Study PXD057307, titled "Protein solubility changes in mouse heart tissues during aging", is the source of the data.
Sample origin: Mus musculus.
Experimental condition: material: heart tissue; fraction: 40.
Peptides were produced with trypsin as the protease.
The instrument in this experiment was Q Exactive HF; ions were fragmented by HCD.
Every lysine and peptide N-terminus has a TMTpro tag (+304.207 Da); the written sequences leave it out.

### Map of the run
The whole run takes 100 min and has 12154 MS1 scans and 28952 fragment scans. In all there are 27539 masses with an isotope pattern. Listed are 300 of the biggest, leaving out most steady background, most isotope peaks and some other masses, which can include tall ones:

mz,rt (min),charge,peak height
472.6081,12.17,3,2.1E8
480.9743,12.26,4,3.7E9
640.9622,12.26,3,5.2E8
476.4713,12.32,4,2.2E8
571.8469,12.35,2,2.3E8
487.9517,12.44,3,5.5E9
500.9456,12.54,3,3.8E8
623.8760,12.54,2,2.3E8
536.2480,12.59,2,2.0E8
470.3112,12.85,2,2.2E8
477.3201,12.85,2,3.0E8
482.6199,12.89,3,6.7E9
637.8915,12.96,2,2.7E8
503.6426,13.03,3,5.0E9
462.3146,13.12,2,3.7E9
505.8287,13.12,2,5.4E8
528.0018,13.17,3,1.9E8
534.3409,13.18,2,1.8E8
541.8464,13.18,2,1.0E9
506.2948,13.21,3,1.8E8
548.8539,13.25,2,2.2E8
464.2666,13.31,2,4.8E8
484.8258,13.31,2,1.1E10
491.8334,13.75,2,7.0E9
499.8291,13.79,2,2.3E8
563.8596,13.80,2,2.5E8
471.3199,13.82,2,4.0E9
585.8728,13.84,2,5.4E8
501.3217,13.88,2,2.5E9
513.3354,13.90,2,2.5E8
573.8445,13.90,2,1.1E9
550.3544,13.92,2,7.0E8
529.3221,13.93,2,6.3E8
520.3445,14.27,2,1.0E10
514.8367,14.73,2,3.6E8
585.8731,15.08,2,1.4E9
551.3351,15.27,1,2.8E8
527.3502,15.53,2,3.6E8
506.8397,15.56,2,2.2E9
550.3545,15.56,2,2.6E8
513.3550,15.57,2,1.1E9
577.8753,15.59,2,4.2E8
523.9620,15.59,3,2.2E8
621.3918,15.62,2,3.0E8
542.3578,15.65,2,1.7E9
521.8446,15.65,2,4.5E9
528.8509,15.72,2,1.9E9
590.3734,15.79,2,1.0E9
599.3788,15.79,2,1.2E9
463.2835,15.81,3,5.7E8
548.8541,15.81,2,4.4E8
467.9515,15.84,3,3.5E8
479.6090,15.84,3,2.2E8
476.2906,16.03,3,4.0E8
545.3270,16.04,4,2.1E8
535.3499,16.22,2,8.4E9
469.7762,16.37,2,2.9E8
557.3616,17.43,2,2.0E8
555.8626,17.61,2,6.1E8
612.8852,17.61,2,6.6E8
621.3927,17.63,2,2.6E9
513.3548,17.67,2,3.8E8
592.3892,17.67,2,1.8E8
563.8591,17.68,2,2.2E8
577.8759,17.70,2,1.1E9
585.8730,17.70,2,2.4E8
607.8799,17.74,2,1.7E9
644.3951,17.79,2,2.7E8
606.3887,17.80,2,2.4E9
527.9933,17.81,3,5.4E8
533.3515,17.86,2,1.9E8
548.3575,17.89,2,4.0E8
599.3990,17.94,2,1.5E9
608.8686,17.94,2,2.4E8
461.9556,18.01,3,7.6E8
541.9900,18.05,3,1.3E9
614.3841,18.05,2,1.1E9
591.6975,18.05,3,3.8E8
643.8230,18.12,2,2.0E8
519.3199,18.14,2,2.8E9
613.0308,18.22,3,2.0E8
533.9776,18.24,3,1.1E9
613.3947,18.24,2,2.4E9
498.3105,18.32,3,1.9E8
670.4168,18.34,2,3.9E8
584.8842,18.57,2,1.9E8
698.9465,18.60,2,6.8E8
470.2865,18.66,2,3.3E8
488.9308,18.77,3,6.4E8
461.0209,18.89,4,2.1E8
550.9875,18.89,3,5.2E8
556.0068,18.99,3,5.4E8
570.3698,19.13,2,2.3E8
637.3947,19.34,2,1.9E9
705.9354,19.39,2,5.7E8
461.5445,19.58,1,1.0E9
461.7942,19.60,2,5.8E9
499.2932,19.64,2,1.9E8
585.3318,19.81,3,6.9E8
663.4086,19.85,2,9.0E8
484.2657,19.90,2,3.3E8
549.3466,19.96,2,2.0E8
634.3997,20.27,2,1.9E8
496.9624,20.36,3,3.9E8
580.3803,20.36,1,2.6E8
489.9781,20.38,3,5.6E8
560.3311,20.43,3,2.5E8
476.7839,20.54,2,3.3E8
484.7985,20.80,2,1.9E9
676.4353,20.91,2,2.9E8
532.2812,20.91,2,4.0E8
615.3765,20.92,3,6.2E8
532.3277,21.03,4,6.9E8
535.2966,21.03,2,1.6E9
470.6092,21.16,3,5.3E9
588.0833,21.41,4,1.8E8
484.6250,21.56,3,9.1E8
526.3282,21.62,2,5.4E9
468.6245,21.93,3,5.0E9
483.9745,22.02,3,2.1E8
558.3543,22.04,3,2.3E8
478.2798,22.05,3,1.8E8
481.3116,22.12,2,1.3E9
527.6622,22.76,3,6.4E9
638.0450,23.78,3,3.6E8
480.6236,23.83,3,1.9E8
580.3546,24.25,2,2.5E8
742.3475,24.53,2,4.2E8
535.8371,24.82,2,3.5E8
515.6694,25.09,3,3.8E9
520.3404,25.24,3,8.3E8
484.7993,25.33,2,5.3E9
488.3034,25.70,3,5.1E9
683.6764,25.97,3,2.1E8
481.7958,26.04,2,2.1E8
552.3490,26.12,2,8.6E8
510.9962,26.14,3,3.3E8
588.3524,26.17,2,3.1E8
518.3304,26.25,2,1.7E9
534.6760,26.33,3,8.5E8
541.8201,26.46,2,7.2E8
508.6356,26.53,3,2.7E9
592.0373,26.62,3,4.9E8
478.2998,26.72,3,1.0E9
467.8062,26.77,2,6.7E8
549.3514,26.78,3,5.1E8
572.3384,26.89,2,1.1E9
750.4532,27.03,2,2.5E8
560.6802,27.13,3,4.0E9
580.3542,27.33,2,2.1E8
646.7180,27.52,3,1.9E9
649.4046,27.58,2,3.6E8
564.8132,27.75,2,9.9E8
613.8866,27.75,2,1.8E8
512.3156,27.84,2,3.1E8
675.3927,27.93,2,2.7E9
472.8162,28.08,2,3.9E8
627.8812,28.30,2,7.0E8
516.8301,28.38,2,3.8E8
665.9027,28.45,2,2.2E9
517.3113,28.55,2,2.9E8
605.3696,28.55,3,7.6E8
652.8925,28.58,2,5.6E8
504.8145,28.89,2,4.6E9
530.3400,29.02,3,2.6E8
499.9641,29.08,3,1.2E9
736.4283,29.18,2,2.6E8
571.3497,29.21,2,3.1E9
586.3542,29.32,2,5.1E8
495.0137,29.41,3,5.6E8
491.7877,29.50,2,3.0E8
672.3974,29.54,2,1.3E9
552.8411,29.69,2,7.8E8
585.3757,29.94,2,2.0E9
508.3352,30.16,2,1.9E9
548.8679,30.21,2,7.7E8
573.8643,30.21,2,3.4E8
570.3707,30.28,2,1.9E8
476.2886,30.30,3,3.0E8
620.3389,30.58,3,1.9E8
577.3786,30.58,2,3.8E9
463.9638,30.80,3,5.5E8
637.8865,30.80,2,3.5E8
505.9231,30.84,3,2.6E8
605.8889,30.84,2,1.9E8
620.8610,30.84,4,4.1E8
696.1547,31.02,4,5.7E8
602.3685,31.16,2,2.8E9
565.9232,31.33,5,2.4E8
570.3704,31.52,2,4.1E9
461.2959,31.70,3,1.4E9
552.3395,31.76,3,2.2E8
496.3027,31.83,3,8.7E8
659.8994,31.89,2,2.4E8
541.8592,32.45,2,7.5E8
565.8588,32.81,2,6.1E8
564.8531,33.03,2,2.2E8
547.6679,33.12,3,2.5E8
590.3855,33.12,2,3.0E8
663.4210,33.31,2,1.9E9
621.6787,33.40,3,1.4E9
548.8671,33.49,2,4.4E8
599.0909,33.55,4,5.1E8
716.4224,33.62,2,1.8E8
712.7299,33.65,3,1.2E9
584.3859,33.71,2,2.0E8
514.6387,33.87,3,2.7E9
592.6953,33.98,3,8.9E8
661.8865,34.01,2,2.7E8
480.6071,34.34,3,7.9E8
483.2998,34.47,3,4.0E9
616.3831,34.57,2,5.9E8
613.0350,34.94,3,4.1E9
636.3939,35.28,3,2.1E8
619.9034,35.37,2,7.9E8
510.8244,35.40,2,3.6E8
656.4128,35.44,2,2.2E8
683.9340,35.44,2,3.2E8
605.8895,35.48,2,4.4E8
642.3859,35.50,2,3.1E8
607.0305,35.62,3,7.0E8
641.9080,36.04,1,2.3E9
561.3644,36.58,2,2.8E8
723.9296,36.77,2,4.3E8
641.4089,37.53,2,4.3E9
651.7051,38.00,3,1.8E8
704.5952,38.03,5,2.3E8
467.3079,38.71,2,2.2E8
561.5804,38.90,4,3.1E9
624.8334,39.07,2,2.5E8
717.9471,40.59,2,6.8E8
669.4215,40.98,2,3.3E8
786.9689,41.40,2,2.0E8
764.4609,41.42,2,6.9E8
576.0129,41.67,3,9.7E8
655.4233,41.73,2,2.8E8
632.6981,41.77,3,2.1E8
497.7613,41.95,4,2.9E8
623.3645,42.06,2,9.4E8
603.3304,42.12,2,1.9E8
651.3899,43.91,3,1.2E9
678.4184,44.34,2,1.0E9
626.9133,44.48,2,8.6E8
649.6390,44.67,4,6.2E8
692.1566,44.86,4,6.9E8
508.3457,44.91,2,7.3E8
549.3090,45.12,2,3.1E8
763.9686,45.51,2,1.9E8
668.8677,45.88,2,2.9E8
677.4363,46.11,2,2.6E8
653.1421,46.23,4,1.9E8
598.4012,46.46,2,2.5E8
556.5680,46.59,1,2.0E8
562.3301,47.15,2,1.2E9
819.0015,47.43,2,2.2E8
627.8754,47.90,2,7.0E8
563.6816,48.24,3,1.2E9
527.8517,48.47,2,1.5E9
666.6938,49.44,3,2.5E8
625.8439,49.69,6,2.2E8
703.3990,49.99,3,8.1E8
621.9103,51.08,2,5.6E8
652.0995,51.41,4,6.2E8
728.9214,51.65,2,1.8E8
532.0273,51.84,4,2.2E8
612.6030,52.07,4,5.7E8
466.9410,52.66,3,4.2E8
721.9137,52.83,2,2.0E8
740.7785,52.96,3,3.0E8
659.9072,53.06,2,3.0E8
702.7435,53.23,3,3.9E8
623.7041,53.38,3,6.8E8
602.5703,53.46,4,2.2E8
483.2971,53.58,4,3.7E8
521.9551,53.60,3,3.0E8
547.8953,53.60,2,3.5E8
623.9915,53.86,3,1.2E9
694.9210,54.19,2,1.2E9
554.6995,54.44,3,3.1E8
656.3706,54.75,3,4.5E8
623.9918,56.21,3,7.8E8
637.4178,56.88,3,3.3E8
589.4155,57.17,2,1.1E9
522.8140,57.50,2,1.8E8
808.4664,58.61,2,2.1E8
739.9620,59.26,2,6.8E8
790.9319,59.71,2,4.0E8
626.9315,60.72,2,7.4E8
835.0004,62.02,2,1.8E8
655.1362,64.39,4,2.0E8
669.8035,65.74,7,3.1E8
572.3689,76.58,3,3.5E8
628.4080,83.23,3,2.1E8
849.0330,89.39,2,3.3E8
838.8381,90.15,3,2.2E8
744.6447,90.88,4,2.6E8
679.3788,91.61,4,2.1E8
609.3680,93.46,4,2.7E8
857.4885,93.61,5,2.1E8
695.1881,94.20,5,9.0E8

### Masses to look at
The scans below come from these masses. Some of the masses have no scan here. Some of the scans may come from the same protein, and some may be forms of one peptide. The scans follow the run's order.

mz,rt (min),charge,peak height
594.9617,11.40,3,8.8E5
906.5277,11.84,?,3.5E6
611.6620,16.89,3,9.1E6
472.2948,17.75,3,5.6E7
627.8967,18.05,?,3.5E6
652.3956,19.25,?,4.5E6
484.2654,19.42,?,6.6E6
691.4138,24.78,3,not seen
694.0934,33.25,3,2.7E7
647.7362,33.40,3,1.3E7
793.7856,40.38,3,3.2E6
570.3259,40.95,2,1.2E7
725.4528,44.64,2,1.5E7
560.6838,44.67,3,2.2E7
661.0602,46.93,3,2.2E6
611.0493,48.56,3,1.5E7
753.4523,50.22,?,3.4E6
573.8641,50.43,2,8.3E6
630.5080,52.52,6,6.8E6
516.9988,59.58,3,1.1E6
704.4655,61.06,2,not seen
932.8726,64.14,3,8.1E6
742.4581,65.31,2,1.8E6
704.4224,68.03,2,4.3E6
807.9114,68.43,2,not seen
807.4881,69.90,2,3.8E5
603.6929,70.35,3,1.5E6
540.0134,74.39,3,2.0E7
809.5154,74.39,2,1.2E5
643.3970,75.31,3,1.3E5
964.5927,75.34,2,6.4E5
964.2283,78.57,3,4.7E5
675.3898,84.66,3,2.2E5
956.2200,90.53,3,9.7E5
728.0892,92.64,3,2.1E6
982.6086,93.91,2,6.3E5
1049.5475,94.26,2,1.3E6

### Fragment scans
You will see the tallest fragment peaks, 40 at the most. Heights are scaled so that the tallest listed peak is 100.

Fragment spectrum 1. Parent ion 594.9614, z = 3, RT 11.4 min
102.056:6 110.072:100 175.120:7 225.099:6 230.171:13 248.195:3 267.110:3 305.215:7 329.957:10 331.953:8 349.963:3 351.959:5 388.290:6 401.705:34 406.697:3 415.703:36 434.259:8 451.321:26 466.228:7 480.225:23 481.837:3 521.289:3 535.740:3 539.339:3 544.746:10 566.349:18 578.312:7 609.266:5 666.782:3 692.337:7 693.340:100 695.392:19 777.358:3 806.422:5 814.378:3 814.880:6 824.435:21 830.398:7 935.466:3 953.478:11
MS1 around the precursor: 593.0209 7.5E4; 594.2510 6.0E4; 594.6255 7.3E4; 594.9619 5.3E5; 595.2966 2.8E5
Call: ESGDHEEEDK, 0.99
From: Hepatoma-derived growth factor (Hdgf, P51859)
Annotated peaks: 451.321 [y_1], 566.349 [y_2], 695.392 [y_3], 824.435 [y_4], 953.478 [y_5], 434.259 [b_1], 521.289 [b_2], 578.312 [b_3], 693.340 [b_4], 830.398 [b_5], 415.703 [b_5++], 480.225 [b_6++], 544.746 [b_7++], 609.266 [b_8++], 666.782 [b_9++], 806.422 [y_4-H2O], 935.466 [y_5-H2O], 406.697 [b_5-H2O++], 535.740 [b_7-H2O++], 267.110 [int(HE)], 102.056 [immonium E], 110.072 [immonium H], 305.215 [tag ion]

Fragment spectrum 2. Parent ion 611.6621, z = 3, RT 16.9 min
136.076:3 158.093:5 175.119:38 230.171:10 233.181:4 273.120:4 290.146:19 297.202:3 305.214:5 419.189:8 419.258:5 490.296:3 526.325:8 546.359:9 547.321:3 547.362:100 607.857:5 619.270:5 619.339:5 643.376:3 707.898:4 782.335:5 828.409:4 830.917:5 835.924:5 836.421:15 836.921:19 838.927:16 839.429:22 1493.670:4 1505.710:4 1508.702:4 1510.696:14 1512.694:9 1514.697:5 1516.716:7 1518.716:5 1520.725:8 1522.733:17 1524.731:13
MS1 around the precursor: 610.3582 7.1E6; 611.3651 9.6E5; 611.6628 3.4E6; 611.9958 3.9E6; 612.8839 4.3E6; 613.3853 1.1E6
Call: NAEKYAEEDR, 0.99
From: Stress-70 protein, mitochondrial (Hspa9, P38647)
Annotated peaks: 175.119 [y_1], 290.146 [y_2], 419.189 [y_3], 619.270 [y_5], 782.335 [y_6], 419.258 [b_1], 490.296 [b_2], 619.339 [b_3], 526.325 [b_4++], 607.857 [b_5++], 643.376 [b_6++], 707.898 [b_7++], 158.093 [y_1-NH3], 273.120 [y_2-NH3], 136.076 [immonium Y], 305.214 [tag ion]

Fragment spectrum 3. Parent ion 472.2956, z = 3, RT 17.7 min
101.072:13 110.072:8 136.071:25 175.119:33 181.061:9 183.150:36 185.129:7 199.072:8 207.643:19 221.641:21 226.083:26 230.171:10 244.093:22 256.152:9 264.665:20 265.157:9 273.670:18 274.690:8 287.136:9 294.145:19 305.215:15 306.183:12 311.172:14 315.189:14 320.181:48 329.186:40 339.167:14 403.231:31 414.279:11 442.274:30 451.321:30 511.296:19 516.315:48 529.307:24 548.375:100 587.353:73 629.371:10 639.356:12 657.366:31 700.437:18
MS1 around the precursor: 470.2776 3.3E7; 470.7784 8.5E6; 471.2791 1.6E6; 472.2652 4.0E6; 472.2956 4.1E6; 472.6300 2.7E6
Call: HSQPIPK, 0.95
From: Pirin (Pir, Q9D711)
Annotated peaks: 451.321 [y_1], 548.375 [y_2], 274.690 [y_2++], 442.274 [b_1], 221.641 [b_1++], 529.307 [b_2], 265.157 [b_2++], 657.366 [b_3], 329.186 [b_3++], 511.296 [b_2-H2O], 256.152 [b_2-H2O++], 639.356 [b_3-H2O], 320.181 [b_3-H2O++], 414.279 [a_1], 629.371 [a_3], 101.072 [immonium Q], 110.072 [immonium H], 305.215 [tag ion]

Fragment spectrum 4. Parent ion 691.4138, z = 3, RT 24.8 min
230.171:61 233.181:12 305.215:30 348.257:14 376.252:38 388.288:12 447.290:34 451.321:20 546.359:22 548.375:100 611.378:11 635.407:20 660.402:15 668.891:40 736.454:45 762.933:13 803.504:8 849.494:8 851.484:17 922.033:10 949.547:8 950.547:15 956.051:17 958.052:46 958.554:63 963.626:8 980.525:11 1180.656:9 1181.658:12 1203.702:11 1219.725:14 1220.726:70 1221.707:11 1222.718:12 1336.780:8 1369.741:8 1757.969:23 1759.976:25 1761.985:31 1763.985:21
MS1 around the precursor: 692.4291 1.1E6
Call: AAVNKEDTSPK, 0.99
From: Ral GTPase activating protein, alpha subunit 1 (Ralgapa1, A0A2I3BRX9)
Annotated peaks: 451.321 [y_1], 548.375 [y_2], 635.407 [y_3], 736.454 [y_4], 851.484 [y_5], 980.525 [y_6], 376.252 [b_1], 447.290 [b_2], 546.359 [b_3], 660.402 [b_4], 611.378 [b_6++], 1336.780 [b_7], 668.891 [b_7++], 762.933 [b_9++], 348.257 [a_1], 305.215 [tag ion]

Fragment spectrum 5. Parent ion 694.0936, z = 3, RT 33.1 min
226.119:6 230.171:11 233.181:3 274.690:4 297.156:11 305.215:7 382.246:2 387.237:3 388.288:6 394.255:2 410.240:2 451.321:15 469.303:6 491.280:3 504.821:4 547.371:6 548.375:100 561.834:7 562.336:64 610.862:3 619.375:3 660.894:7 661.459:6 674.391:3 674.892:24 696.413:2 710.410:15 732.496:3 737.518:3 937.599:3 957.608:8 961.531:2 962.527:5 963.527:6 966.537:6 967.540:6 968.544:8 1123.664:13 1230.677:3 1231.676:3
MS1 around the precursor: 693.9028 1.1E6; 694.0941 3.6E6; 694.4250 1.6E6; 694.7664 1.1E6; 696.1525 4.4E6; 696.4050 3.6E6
Call: KAEADPQAIPK, 0.99
From: Methyl-CpG-binding protein 2 (Mecp2, Q9Z2D6)
Annotated peaks: 451.321 [y_1], 548.375 [y_2], 274.690 [y_2++], 661.459 [y_3], 732.496 [y_4], 957.608 [y_6], 737.518 [b_1], 937.599 [b_3], 469.303 [b_3++], 504.821 [b_4++], 1123.664 [b_5], 562.336 [b_5++], 610.862 [b_6++], 674.892 [b_7++], 710.410 [b_8++], 226.119 [int(PQ)], 297.156 [int(PQA)], 410.240 [int(PQAI)], 305.215 [tag ion]

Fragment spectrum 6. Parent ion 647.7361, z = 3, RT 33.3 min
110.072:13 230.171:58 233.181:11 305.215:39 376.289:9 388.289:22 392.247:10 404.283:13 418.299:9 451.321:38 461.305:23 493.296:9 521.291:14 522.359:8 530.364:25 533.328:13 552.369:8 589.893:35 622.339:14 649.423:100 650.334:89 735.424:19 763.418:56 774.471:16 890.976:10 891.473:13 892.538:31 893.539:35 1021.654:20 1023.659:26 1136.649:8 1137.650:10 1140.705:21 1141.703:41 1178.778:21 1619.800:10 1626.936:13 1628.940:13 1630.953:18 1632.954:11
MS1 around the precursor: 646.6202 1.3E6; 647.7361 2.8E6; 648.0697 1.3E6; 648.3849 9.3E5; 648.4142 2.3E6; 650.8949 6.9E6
Call: SEEIPKPTK, 0.99
From: Pirin (Pir, Q9D711)
Annotated peaks: 451.321 [y_1], 552.369 [y_2], 649.423 [y_3], 1178.778 [y_5], 589.893 [y_5++], 392.247 [b_1], 521.291 [b_2], 650.334 [b_3], 763.418 [b_4], 493.296 [a_2], 622.339 [a_3], 735.424 [a_4], 530.364 [int(PK)], 305.215 [tag ion]

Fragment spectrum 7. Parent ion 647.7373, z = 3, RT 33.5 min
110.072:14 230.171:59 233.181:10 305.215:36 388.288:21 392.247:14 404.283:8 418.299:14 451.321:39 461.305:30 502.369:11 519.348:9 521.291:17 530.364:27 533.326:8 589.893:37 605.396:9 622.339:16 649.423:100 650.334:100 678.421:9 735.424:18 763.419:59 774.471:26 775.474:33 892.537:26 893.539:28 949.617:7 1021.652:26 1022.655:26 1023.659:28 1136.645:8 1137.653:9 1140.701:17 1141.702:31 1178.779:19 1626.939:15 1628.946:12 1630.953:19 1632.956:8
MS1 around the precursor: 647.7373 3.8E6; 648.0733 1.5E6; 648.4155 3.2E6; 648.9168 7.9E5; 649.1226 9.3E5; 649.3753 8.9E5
The same precursor as scan 6 and at about the same time. The peaks in common include that scan's b_1, b_2, b_3, b_4, y_1, y_3, y_5 and y_5++.
Call: SEEIPKPTK, 0.99
From: Pirin (Pir, Q9D711)
Annotated peaks: 451.321 [y_1], 649.423 [y_3], 1178.779 [y_5], 589.893 [y_5++], 775.474 [y_8++], 392.247 [b_1], 521.291 [b_2], 650.334 [b_3], 763.419 [b_4], 622.339 [a_3], 735.424 [a_4], 502.369 [int(PK-CO)], 530.364 [int(PK)], 305.215 [tag ion]

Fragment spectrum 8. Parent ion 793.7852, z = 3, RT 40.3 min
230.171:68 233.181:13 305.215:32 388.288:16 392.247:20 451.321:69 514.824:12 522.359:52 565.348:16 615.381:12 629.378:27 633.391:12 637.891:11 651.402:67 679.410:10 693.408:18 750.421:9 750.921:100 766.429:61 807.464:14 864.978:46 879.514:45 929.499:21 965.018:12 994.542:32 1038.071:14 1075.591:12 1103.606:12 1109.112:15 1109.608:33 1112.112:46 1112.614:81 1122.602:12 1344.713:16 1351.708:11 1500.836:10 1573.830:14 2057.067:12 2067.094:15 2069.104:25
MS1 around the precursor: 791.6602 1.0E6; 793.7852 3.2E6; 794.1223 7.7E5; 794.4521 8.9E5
Call: SGKFTQQDIDEAK, 0.99
From: Presequence protease, mitochondrial (Pitrm1, Q8K411)
Annotated peaks: 451.321 [y_1], 522.359 [y_2], 651.402 [y_3], 766.429 [y_4], 879.514 [y_5], 994.542 [y_6], 1122.602 [y_7], 1351.708 [y_9], 392.247 [b_1], 514.824 [b_4++], 565.348 [b_5++], 629.378 [b_6++], 693.408 [b_7++], 1500.836 [b_8], 750.921 [b_8++], 807.464 [b_9++], 864.978 [b_10++], 929.499 [b_11++], 965.018 [b_12++], 633.391 [y_3-H2O], 305.215 [tag ion]

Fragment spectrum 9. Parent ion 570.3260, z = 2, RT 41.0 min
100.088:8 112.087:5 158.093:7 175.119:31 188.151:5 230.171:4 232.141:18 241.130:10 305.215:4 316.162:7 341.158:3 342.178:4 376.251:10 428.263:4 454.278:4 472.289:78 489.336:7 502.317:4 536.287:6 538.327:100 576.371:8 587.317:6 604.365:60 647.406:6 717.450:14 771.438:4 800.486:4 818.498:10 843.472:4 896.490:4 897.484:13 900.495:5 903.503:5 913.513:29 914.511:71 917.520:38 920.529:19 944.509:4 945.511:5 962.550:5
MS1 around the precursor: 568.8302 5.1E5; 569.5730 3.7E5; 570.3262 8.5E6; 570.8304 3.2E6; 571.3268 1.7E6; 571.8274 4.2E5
Call: ALDLTM[+15.9949]R, 0.99
From: Cytochrome b-c1 complex subunit 7 (Uqcrb, Q9D855)
Annotated peaks: 175.119 [y_1], 536.287 [y_4], 376.251 [b_1], 489.336 [b_2], 604.365 [b_3], 717.450 [b_4], 818.498 [b_5], 158.093 [y_1-NH3], 472.289 [y_4-CH4SO], 587.317 [y_5-CH4SO], 800.486 [b_5-H2O], 576.371 [a_3], 538.327 [precursor-CH4SO++], 112.087 [immonium R-NH3], 305.215 [tag ion]

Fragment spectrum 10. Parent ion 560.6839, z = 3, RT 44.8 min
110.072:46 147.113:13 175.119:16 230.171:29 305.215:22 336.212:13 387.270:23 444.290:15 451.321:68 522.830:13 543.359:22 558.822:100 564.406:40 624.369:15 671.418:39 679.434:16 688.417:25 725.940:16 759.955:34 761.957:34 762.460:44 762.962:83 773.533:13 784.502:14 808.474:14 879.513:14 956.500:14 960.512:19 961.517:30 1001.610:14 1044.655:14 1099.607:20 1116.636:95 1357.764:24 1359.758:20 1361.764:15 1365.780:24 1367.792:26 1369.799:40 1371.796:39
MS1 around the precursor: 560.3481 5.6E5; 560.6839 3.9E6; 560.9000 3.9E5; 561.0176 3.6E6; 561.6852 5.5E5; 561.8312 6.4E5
Call: RVQLAEDLK, 0.99
From: Dynamin-like GTPase OPA1, mitochondrial (Opa1, P58281)
Annotated peaks: 451.321 [y_1], 564.406 [y_2], 679.434 [y_3], 808.474 [y_4], 879.513 [y_5], 1001.610 [b_6], 1116.636 [b_7], 558.822 [b_7++], 543.359 [b_2-NH3], 671.418 [b_3-NH3], 336.212 [b_3-NH3++], 784.502 [b_4-NH3], 1099.607 [b_7-NH3], 305.215 [tag ion]

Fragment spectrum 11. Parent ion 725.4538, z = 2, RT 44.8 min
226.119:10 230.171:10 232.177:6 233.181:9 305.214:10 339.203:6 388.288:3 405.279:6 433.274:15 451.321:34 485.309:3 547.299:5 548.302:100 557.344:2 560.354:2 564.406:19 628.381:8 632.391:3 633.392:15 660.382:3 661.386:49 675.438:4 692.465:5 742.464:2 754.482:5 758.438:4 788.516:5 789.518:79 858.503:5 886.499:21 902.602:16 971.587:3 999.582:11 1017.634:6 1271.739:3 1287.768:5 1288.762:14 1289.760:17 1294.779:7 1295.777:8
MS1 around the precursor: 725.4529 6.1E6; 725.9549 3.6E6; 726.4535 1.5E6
Call: QDLPQIK, 0.99
From: Required for meiotic nuclear division protein 1 homolog (Rmnd1, Q8CI78)
Annotated peaks: 451.321 [y_1], 564.406 [y_2], 692.465 [y_3], 789.518 [y_4], 902.602 [y_5], 1017.634 [y_6], 433.274 [b_1], 548.302 [b_2], 661.386 [b_3], 758.438 [b_4], 886.499 [b_5], 999.582 [b_6], 675.438 [y_3-NH3], 405.279 [a_1], 633.392 [a_3], 858.503 [a_5], 971.587 [a_6], 226.119 [int(PQ)], 339.203 [int(LPQ)], 305.214 [tag ion]

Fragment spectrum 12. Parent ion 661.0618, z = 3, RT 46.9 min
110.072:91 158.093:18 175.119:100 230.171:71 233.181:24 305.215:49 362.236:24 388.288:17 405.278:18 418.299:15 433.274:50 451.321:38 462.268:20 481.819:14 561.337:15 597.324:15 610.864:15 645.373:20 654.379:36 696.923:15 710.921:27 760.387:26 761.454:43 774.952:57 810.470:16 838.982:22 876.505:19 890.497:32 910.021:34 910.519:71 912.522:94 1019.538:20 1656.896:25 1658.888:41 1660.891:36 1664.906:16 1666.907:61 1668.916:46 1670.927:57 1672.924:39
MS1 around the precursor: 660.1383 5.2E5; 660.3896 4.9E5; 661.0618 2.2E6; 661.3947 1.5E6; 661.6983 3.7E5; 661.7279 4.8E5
Call: GAPKEESIVSSLR, 0.99
From: ADP-ribosylation factor GTPase-activating protein 3 (Arfgap3, Q9D8S3)
Annotated peaks: 175.119 [y_1], 462.268 [y_4], 561.337 [y_5], 761.454 [y_7], 890.497 [y_8], 1019.538 [y_9], 774.952 [y_11++], 810.470 [y_12++], 362.236 [b_1], 433.274 [b_2], 481.819 [b_4++], 610.864 [b_6++], 654.379 [b_7++], 710.921 [b_8++], 158.093 [y_1-NH3], 645.373 [b_7-H2O++], 405.278 [a_2], 305.215 [tag ion]

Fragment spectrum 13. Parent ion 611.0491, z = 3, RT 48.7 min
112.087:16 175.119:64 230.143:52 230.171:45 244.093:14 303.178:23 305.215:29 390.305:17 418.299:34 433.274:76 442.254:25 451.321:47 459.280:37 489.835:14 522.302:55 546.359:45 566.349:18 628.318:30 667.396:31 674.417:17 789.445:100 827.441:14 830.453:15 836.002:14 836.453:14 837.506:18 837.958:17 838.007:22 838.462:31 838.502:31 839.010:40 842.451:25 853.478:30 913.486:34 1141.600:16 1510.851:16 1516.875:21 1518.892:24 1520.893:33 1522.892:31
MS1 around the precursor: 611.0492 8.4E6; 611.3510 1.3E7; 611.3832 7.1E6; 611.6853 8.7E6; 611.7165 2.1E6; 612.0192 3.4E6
Call: LKQWTDK, 0.95
From: Dynamin-like GTPase OPA1, mitochondrial (Opa1, P58281)
Annotated peaks: 451.321 [y_1], 566.349 [y_2], 667.396 [y_3], 853.478 [y_4], 418.299 [b_1], 489.835 [b_3++], 836.453 [y_4-NH3], 390.305 [a_1], 305.215 [tag ion]

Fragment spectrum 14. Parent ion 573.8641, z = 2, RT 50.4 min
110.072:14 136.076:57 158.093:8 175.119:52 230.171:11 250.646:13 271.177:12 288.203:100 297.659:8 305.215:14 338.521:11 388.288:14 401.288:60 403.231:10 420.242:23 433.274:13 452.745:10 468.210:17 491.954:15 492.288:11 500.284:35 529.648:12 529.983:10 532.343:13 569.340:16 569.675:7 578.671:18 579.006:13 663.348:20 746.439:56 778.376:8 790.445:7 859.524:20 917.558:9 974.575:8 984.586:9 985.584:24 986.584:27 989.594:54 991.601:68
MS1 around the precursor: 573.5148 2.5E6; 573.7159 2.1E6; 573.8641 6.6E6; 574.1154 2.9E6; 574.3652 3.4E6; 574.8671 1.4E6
Call: QVVDLIR, 0.50; QVVDLLR, 0.50
Leucine and isoleucine cannot be told apart here.
From: Sorting nexin-27 (Snx27, Q3UHD6) (or a close relative)
Annotated peaks under the best match: 175.119 [y_1], 288.203 [y_2], 401.288 [y_3], 433.274 [b_1], 532.343 [b_2], 746.439 [b_4], 859.524 [b_5], 158.093 [y_1-NH3], 271.177 [y_2-NH3], 305.215 [tag ion]

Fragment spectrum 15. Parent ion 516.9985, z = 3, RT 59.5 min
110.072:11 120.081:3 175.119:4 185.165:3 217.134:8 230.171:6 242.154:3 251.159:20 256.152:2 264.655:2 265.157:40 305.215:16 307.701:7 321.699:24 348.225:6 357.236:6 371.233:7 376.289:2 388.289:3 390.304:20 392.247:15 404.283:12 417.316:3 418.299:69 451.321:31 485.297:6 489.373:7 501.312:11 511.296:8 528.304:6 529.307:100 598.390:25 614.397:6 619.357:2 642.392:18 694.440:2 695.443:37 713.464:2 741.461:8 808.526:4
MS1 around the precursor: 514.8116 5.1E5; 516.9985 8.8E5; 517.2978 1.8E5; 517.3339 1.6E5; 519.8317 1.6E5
Call: SHIVIPFK, 0.99
From: Amyloid beta precursor like protein 2 (Aplp2, Q06335)
Annotated peaks: 451.321 [y_1], 598.390 [y_2], 695.443 [y_3], 348.225 [y_3++], 808.526 [y_4], 392.247 [b_1], 529.307 [b_2], 265.157 [b_2++], 642.392 [b_3], 321.699 [b_3++], 741.461 [b_4], 371.233 [b_4++], 511.296 [b_2-H2O], 256.152 [b_2-H2O++], 501.312 [a_2], 614.397 [a_3], 713.464 [a_4], 110.072 [immonium H], 120.081 [immonium F], 305.215 [tag ion]

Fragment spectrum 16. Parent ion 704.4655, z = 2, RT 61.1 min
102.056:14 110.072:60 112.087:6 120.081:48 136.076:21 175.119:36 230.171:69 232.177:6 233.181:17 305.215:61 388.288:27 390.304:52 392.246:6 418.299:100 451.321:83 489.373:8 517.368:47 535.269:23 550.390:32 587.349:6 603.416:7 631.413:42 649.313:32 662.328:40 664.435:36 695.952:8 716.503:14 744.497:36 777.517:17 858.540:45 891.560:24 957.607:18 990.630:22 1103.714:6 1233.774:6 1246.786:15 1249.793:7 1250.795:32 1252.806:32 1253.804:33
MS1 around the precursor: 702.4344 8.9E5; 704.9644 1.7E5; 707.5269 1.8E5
Call: LVNLNVK, 0.50; IVNLNVK, 0.50
Leucine and isoleucine cannot be told apart here.
From: Polypyrimidine tract-binding protein 2 (Ptbp2, Q91Z31) (or a close relative)
Annotated peaks under the best match: 451.321 [y_1], 550.390 [y_2], 664.435 [y_3], 777.517 [y_4], 891.560 [y_5], 990.630 [y_6], 418.299 [b_1], 517.368 [b_2], 631.413 [b_3], 744.497 [b_4], 858.540 [b_5], 957.607 [b_6], 390.304 [a_1], 489.373 [a_2], 603.416 [a_3], 716.503 [a_4], 695.952 [precursor-NH3++], 305.215 [tag ion]

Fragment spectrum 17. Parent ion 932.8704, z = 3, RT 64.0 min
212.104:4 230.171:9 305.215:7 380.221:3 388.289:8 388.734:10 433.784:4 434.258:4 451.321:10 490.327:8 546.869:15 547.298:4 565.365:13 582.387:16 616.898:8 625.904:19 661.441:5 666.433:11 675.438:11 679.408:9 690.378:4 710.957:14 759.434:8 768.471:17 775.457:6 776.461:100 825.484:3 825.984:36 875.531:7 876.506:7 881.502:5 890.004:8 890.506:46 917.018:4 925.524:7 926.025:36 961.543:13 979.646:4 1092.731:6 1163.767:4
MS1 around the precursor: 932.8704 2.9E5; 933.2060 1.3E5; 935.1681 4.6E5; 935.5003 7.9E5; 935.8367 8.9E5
Call: EKLIASVADDEAAVPNNK, 0.99
From: L-lactate dehydrogenase B chain (Ldhb, P16125)
Annotated peaks: 451.321 [y_1], 565.365 [y_2], 679.408 [y_3], 776.461 [y_4], 388.734 [y_4++], 875.531 [y_5], 434.258 [b_1], 433.784 [b_2++], 979.646 [b_3], 490.327 [b_3++], 1092.731 [b_4], 546.869 [b_4++], 1163.767 [b_5], 582.387 [b_5++], 625.904 [b_6++], 675.438 [b_7++], 710.957 [b_8++], 768.471 [b_9++], 825.984 [b_10++], 890.506 [b_11++], 926.025 [b_12++], 961.543 [b_13++], 759.434 [y_4-NH3], 380.221 [y_4-NH3++], 616.898 [b_6-H2O++], 666.433 [b_7-H2O++], 881.502 [b_11-H2O++], 917.018 [b_12-H2O++], 212.104 [int(PN)], 305.215 [tag ion]

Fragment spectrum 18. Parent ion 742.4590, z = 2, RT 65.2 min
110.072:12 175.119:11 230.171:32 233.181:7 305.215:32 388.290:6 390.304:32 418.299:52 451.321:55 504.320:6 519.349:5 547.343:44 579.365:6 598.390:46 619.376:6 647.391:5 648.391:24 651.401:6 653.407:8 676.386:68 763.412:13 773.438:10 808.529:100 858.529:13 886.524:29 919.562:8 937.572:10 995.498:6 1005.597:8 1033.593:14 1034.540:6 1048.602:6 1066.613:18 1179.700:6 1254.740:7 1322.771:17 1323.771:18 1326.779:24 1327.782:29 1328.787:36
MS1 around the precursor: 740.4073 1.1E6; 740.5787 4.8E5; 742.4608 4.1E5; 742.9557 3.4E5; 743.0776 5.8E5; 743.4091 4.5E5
Call: IEEPLFK, 0.99
From: Serine/threonine-protein phosphatase 2A 56 kDa regulatory subunit alpha isoform (Ppp2r5a, Q6PD03)
Annotated peaks: 451.321 [y_1], 598.390 [y_2], 808.529 [y_4], 937.572 [y_5], 1066.613 [y_6], 418.299 [b_1], 547.343 [b_2], 676.386 [b_3], 773.438 [b_4], 886.524 [b_5], 1033.593 [b_6], 919.562 [y_5-H2O], 1048.602 [y_6-H2O], 390.304 [a_1], 519.349 [a_2], 648.391 [a_3], 858.529 [a_5], 1005.597 [a_6], 305.215 [tag ion]

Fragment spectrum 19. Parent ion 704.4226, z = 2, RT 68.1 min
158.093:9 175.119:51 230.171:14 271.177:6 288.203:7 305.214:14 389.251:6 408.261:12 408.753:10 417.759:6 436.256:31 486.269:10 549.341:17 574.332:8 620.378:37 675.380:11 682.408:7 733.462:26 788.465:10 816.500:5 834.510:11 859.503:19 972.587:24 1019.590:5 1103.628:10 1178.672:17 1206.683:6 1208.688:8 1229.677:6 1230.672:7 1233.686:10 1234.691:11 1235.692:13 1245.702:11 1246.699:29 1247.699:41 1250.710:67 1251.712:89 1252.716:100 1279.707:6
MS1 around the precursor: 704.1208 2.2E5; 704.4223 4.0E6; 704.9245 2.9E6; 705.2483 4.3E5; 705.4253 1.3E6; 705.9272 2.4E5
Call: MLAITANTLR, 0.99
From: Dynamin-like GTPase OPA1, mitochondrial (Opa1, P58281)
Annotated peaks: 175.119 [y_1], 288.203 [y_2], 389.251 [y_3], 574.332 [y_5], 675.380 [y_6], 788.465 [y_7], 859.503 [y_8], 972.587 [y_9], 436.256 [b_1], 549.341 [b_2], 620.378 [b_3], 733.462 [b_4], 834.510 [b_5], 1019.590 [b_7], 158.093 [y_1-NH3], 271.177 [y_2-NH3], 486.269 [y_4-NH3], 816.500 [b_5-H2O], 408.261 [a_1], 305.214 [tag ion]

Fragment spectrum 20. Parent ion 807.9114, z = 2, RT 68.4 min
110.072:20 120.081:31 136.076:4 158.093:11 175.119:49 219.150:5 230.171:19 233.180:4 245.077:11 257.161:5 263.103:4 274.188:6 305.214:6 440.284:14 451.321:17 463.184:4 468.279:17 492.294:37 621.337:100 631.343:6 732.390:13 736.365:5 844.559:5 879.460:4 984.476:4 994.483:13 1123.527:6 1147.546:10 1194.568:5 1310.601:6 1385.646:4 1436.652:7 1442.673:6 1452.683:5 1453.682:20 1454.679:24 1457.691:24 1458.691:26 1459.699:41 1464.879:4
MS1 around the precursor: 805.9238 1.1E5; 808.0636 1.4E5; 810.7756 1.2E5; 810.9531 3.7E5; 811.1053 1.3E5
Call: YYTFDEAFVR, 0.99
From: Acidic fibroblast growth factor intracellular-binding protein (Fibp, Q9JI19)
Annotated peaks: 175.119 [y_1], 274.188 [y_2], 492.294 [y_4], 621.337 [y_5], 736.365 [y_6], 984.476 [y_8], 1147.546 [y_9], 468.279 [b_1], 631.343 [b_2], 732.390 [b_3], 879.460 [b_4], 994.483 [b_5], 1123.527 [b_6], 1194.568 [b_7], 158.093 [y_1-NH3], 257.161 [y_2-NH3], 440.284 [a_1], 245.077 [int(DE)], 263.103 [int(FD)], 463.184 [int(FDEA)], 120.081 [immonium F], 136.076 [immonium Y], 305.214 [tag ion]

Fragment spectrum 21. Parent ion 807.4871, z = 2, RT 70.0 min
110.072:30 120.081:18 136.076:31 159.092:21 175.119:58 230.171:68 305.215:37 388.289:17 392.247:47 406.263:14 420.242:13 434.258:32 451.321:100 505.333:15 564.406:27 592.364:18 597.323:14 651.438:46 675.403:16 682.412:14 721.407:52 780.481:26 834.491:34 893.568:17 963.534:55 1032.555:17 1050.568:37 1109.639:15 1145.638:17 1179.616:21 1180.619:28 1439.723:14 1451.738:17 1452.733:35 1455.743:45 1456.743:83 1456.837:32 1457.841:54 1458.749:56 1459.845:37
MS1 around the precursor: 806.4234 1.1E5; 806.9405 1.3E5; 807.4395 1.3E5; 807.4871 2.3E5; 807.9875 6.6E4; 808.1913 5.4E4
Call: SLSELESLK, 0.99
From: Oxysterol-binding protein 1 (Osbp, Q3B7Z2)
Annotated peaks: 451.321 [y_1], 564.406 [y_2], 651.438 [y_3], 780.481 [y_4], 893.568 [y_5], 1109.639 [y_7], 392.247 [b_1], 505.333 [b_2], 592.364 [b_3], 721.407 [b_4], 834.491 [b_5], 963.534 [b_6], 1050.568 [b_7], 1032.555 [b_7-H2O], 1145.638 [b_8-H2O], 305.215 [tag ion]

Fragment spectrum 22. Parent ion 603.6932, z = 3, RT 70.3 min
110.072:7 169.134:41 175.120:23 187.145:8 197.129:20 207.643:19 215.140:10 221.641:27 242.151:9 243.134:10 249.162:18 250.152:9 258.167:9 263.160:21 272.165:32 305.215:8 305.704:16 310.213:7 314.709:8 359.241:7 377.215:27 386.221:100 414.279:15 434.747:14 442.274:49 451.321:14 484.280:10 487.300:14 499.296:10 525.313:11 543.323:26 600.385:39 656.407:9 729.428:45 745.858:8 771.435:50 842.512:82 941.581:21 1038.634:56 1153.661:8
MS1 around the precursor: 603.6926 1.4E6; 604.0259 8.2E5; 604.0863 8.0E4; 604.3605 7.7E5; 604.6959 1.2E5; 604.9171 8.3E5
Call: HTLDPVLELQLAR, 0.99
From: Vacuolar protein sorting 13D (Vps13d, B1ART2)
Annotated peaks: 175.120 [y_1], 359.241 [y_3], 487.300 [y_4], 600.385 [y_5], 729.428 [y_6], 842.512 [y_7], 941.581 [y_8], 1038.634 [y_9], 1153.661 [y_10], 442.274 [b_1], 221.641 [b_1++], 543.323 [b_2], 272.165 [b_2++], 656.407 [b_3], 771.435 [b_4], 386.221 [b_4++], 434.747 [b_5++], 484.280 [b_6++], 525.313 [b_2-H2O], 263.160 [b_2-H2O++], 377.215 [b_4-H2O++], 414.279 [a_1], 169.134 [int(PV-CO)], 187.145 [int(TL-CO)], 197.129 [int(PV)], 215.140 [int(TL)], 242.151 [int(LQ)], 243.134 [int(LE)], 310.213 [int(PVL)], 110.072 [immonium H], 305.215 [tag ion]

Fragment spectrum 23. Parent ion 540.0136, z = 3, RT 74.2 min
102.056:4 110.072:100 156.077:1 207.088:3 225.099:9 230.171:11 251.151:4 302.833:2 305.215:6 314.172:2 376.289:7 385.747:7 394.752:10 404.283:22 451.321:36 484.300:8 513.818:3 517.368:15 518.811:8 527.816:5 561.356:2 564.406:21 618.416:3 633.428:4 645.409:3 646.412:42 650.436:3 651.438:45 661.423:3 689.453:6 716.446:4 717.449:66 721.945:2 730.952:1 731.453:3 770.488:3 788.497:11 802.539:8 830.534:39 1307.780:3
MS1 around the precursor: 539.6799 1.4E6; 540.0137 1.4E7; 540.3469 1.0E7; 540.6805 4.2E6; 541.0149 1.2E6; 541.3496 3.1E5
Call: VLEALHSIK, 0.99
From: Carbonic anhydrase 2 (Ca2, P00920)
Annotated peaks: 451.321 [y_1], 564.406 [y_2], 651.438 [y_3], 788.497 [y_4], 394.752 [y_4++], 404.283 [b_1], 517.368 [b_2], 646.412 [b_3], 717.449 [b_4], 830.534 [b_5], 484.300 [b_6++], 527.816 [b_7++], 633.428 [y_3-H2O], 770.488 [y_4-H2O], 385.747 [y_4-H2O++], 518.811 [b_7-H2O++], 376.289 [a_1], 618.416 [a_3], 689.453 [a_4], 802.539 [a_5], 207.088 [int(HS-H2O)], 225.099 [int(HS)], 251.151 [int(LH)], 314.172 [int(LEA)], 102.056 [immonium E], 110.072 [immonium H], 305.215 [tag ion]

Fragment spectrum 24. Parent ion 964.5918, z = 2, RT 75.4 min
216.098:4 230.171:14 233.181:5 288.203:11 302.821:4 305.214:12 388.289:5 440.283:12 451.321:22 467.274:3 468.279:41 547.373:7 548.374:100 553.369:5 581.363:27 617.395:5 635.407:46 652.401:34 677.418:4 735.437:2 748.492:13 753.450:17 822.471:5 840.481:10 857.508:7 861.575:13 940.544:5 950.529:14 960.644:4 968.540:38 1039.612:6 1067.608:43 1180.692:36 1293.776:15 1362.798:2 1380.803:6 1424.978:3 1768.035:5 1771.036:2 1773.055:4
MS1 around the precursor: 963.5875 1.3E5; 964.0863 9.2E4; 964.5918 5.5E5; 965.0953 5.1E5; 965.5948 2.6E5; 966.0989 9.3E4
Call: YLATSQVLLSPK, 0.99
From: Immunoglobulin heavy constant mu (Ighm, P01872)
Annotated peaks: 451.321 [y_1], 548.374 [y_2], 635.407 [y_3], 748.492 [y_4], 861.575 [y_5], 960.644 [y_6], 468.279 [b_1], 581.363 [b_2], 652.401 [b_3], 753.450 [b_4], 840.481 [b_5], 968.540 [b_6], 1067.608 [b_7], 1180.692 [b_8], 1293.776 [b_9], 1380.803 [b_10], 617.395 [y_3-H2O], 735.437 [b_4-H2O], 822.471 [b_5-H2O], 950.529 [b_6-H2O], 1362.798 [b_10-H2O], 440.283 [a_1], 553.369 [a_2], 940.544 [a_6], 1039.612 [a_7], 216.098 [int(SQ)], 305.214 [tag ion]

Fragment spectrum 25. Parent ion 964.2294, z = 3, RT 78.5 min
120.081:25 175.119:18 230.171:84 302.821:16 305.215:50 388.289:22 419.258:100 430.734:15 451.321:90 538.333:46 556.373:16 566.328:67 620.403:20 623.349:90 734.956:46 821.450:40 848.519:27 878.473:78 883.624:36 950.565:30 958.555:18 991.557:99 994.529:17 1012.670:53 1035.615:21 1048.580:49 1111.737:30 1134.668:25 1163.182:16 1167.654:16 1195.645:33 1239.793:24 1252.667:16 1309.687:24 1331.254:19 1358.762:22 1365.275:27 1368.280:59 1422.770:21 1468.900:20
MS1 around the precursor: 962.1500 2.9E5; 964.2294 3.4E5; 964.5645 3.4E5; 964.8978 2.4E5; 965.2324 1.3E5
Call: NFGPTGIGFGGLTQQVEKK, 0.99
From: Cysteine and glycine-rich protein 3 (Csrp3, P50462)
Annotated peaks: 451.321 [y_1], 883.624 [y_2], 1012.670 [y_3], 1111.737 [y_4], 556.373 [y_4++], 1239.793 [y_5], 620.403 [y_5++], 1468.900 [y_7], 734.956 [y_7++], 848.519 [y_10++], 950.565 [y_12++], 1035.615 [y_14++], 1134.668 [y_16++], 1163.182 [y_17++], 419.258 [b_1], 566.328 [b_2], 623.349 [b_3], 821.450 [b_5], 878.473 [b_6], 991.557 [b_7], 1048.580 [b_8], 1195.645 [b_9], 1252.667 [b_10], 1309.687 [b_11], 1422.770 [b_12], 538.333 [a_2], 1167.654 [a_9], 958.555 [precursor-NH3+++], 120.081 [immonium F], 305.215 [tag ion]

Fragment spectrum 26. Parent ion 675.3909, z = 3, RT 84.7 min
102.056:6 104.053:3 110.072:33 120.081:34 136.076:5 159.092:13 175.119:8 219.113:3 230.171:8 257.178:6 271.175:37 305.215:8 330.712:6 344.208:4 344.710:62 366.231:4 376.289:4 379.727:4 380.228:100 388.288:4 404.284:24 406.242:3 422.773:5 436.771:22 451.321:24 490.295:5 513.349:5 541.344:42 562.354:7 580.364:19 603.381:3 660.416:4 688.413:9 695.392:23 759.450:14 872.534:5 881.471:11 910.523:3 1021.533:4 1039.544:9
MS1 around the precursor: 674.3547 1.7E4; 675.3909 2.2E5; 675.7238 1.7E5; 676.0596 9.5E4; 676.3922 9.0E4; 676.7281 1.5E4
Call: VHFALLGTWDEK, 0.99
From: Oxysterol-binding protein 1 (Osbp, Q3B7Z2)
Annotated peaks: 451.321 [y_1], 580.364 [y_2], 695.392 [y_3], 881.471 [y_4], 1039.544 [y_6], 404.284 [b_1], 541.344 [b_2], 271.175 [b_2++], 688.413 [b_3], 344.710 [b_3++], 759.450 [b_4], 380.228 [b_4++], 872.534 [b_5], 436.771 [b_5++], 562.354 [y_2-H2O], 1021.533 [y_6-H2O], 376.289 [a_1], 513.349 [a_2], 660.416 [a_3], 219.113 [int(FA)], 102.056 [immonium E], 110.072 [immonium H], 120.081 [immonium F], 159.092 [immonium W], 305.215 [tag ion]

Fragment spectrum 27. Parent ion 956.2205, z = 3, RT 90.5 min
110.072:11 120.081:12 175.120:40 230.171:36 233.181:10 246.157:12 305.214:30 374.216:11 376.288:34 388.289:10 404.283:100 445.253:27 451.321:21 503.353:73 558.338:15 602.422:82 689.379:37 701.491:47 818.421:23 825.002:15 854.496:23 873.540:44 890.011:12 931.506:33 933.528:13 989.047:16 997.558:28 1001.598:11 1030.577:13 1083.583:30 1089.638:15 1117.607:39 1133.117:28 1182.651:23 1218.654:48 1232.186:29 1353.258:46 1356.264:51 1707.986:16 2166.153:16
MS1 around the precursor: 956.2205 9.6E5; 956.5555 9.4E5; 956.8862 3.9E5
Call: VVVVGDQSAGKTSVLEMIAQAR, 0.99
From: Dynamin-like GTPase OPA1, mitochondrial (Opa1, P58281)
Annotated peaks: 175.120 [y_1], 246.157 [y_2], 374.216 [y_3], 445.253 [y_4], 558.338 [y_5], 689.379 [y_6], 818.421 [y_7], 931.506 [y_8], 1030.577 [y_9], 1117.607 [y_10], 1218.654 [y_11], 1707.986 [y_13], 854.496 [y_13++], 890.011 [y_14++], 933.528 [y_15++], 997.558 [y_16++], 2166.153 [y_18], 1083.583 [y_18++], 1133.117 [y_19++], 1182.651 [y_20++], 1232.186 [y_21++], 404.283 [b_1], 503.353 [b_2], 602.422 [b_3], 701.491 [b_4], 873.540 [b_6], 1001.598 [b_7], 825.002 [b_11++], 1089.638 [b_16++], 989.047 [y_16-NH3++], 376.288 [a_1], 305.214 [tag ion]

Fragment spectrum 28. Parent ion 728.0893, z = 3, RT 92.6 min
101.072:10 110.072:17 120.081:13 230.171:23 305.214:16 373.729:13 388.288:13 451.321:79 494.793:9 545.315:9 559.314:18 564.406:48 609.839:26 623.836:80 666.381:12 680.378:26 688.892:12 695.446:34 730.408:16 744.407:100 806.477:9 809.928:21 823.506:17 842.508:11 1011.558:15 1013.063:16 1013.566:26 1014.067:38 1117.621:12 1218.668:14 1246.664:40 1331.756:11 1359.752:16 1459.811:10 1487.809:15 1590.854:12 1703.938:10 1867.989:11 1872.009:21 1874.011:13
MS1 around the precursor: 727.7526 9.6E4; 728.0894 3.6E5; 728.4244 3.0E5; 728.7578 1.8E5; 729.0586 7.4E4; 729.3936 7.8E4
Call: GLRDLEEEIQMLK, 0.99
From: ELKS/Rab6-interacting/CAST family member 1 (Erc1, Q99MI1)
Annotated peaks: 451.321 [y_1], 564.406 [y_2], 695.446 [y_3], 823.506 [y_4], 373.729 [b_4++], 494.793 [b_6++], 1117.621 [b_7], 559.314 [b_7++], 1246.664 [b_8], 623.836 [b_8++], 1359.752 [b_9], 680.378 [b_9++], 1487.809 [b_10], 744.407 [b_10++], 809.928 [b_11++], 806.477 [y_4-NH3], 842.508 [b_5-NH3], 1218.668 [a_8], 1331.756 [a_9], 1459.811 [a_10], 101.072 [immonium Q], 305.214 [tag ion]

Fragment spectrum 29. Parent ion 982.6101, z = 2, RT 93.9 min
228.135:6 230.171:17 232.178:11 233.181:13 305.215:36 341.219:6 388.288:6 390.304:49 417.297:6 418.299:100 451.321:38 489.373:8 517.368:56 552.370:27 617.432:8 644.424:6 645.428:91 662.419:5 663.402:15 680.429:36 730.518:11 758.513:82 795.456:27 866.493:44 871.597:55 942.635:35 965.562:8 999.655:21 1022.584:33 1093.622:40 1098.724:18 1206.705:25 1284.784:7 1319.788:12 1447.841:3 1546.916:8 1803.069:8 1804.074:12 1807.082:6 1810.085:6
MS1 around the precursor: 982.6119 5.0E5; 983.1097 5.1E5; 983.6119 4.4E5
Call: IVQLLAGVADQTK, 0.99
From: Electrogenic aspartate/glutamate antiporter SLC25A12, mitochondrial (Slc25a12, Q8BH59)
Annotated peaks: 451.321 [y_1], 552.370 [y_2], 680.429 [y_3], 795.456 [y_4], 866.493 [y_5], 965.562 [y_6], 1022.584 [y_7], 1093.622 [y_8], 1206.705 [y_9], 1319.788 [y_10], 1447.841 [y_11], 1546.916 [y_12], 418.299 [b_1], 517.368 [b_2], 645.428 [b_3], 758.513 [b_4], 871.597 [b_5], 942.635 [b_6], 999.655 [b_7], 1098.724 [b_8], 1284.784 [b_10], 662.419 [y_3-H2O], 663.402 [y_3-NH3], 390.304 [a_1], 489.373 [a_2], 617.432 [a_3], 730.518 [a_4], 228.135 [int(VQ)], 341.219 [int(VQL)], 305.215 [tag ion]

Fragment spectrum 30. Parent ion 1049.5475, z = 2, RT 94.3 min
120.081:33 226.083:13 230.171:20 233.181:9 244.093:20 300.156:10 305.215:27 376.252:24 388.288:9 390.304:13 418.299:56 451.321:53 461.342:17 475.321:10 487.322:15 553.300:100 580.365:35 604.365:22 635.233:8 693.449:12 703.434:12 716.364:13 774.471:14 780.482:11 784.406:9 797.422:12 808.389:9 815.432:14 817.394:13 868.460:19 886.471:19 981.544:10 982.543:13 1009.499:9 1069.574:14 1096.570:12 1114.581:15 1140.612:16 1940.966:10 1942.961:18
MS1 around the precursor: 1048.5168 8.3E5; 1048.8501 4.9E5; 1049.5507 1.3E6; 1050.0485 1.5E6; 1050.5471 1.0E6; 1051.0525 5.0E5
Call: AVEVAWETLQEEFSR, 0.90
From: Dynamin-like GTPase OPA1, mitochondrial (Opa1, P58281)
Annotated peaks: 1009.499 [y_8], 376.252 [b_1], 475.321 [b_2], 604.365 [b_3], 703.434 [b_4], 774.471 [b_5], 120.081 [immonium F], 305.215 [tag ion]

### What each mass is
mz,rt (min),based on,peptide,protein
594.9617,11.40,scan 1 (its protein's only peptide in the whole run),ESGDHEEEDK,Hdgf (rests on one peptide)
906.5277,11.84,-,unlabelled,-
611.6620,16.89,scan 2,NAEKYAEEDR,Hspa9
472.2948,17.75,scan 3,HSQPIPK,Pir
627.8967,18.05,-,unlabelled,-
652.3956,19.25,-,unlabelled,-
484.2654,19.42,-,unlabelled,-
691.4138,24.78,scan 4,AAVNKEDTSPK,Ralgapa1
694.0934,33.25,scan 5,KAEADPQAIPK,Mecp2
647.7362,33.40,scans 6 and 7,SEEIPKPTK,Pir
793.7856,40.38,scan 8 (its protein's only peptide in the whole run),SGKFTQQDIDEAK,Pitrm1 (rests on one peptide)
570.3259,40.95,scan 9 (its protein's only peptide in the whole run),ALDLTM[+15.9949]R,Uqcrb (rests on one peptide)
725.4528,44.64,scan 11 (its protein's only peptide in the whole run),QDLPQIK,Rmnd1 (rests on one peptide)
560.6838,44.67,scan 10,RVQLAEDLK,Opa1
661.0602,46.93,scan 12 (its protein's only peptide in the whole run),GAPKEESIVSSLR,Arfgap3 (rests on one peptide)
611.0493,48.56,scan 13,LKQWTDK,Opa1
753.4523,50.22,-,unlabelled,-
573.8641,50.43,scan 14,QVVDLIR (I or L uncertain),Snx27 (or a close relative)
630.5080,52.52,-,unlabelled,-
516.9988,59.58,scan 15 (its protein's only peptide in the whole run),SHIVIPFK,Aplp2 (rests on one peptide)
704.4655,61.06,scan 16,LVNLNVK (I or L uncertain),Ptbp2 (or a close relative)
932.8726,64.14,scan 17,EKLIASVADDEAAVPNNK,Ldhb
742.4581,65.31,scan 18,IEEPLFK,Ppp2r5a
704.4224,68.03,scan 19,MLAITANTLR,Opa1
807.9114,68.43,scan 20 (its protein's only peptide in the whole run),YYTFDEAFVR,Fibp (rests on one peptide)
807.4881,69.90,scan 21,SLSELESLK,Osbp
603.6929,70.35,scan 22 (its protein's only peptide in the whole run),HTLDPVLELQLAR,Vps13d (rests on one peptide)
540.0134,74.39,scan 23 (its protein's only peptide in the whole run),VLEALHSIK,Ca2 (rests on one peptide)
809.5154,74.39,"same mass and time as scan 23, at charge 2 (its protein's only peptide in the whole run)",VLEALHSIK,Ca2 (rests on one peptide)
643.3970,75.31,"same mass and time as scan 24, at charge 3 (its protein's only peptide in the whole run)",YLATSQVLLSPK,Ighm (rests on one peptide)
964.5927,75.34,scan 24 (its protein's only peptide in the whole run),YLATSQVLLSPK,Ighm (rests on one peptide)
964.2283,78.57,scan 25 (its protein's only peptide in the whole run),NFGPTGIGFGGLTQQVEKK,Csrp3 (rests on one peptide)
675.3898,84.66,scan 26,VHFALLGTWDEK,Osbp
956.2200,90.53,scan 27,VVVVGDQSAGKTSVLEMIAQAR,Opa1
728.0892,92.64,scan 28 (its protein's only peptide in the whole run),GLRDLEEEIQMLK,Erc1 (rests on one peptide)
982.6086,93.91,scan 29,IVQLLAGVADQTK,Slc25a12
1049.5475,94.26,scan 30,AVEVAWETLQEEFSR,Opa1

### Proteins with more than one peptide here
- Scans 3, 6 and 7: 2 peptides of Pirin (Pir, Q9D711). These scans cover residues 136-144 and 182-188 of its 290 residues.
- Scans 10, 13, 19, 27 and 30: 5 peptides of Dynamin-like GTPase OPA1, mitochondrial (Opa1, P58281). These scans cover residues 291-312, 657-663, 669-683, 886-895 and 932-940 of its 960 residues.
- Scans 21 and 26: 2 peptides of Oxysterol-binding protein 1 (Osbp, Q3B7Z2). These scans cover residues 236-244 and 636-647 of its 805 residues.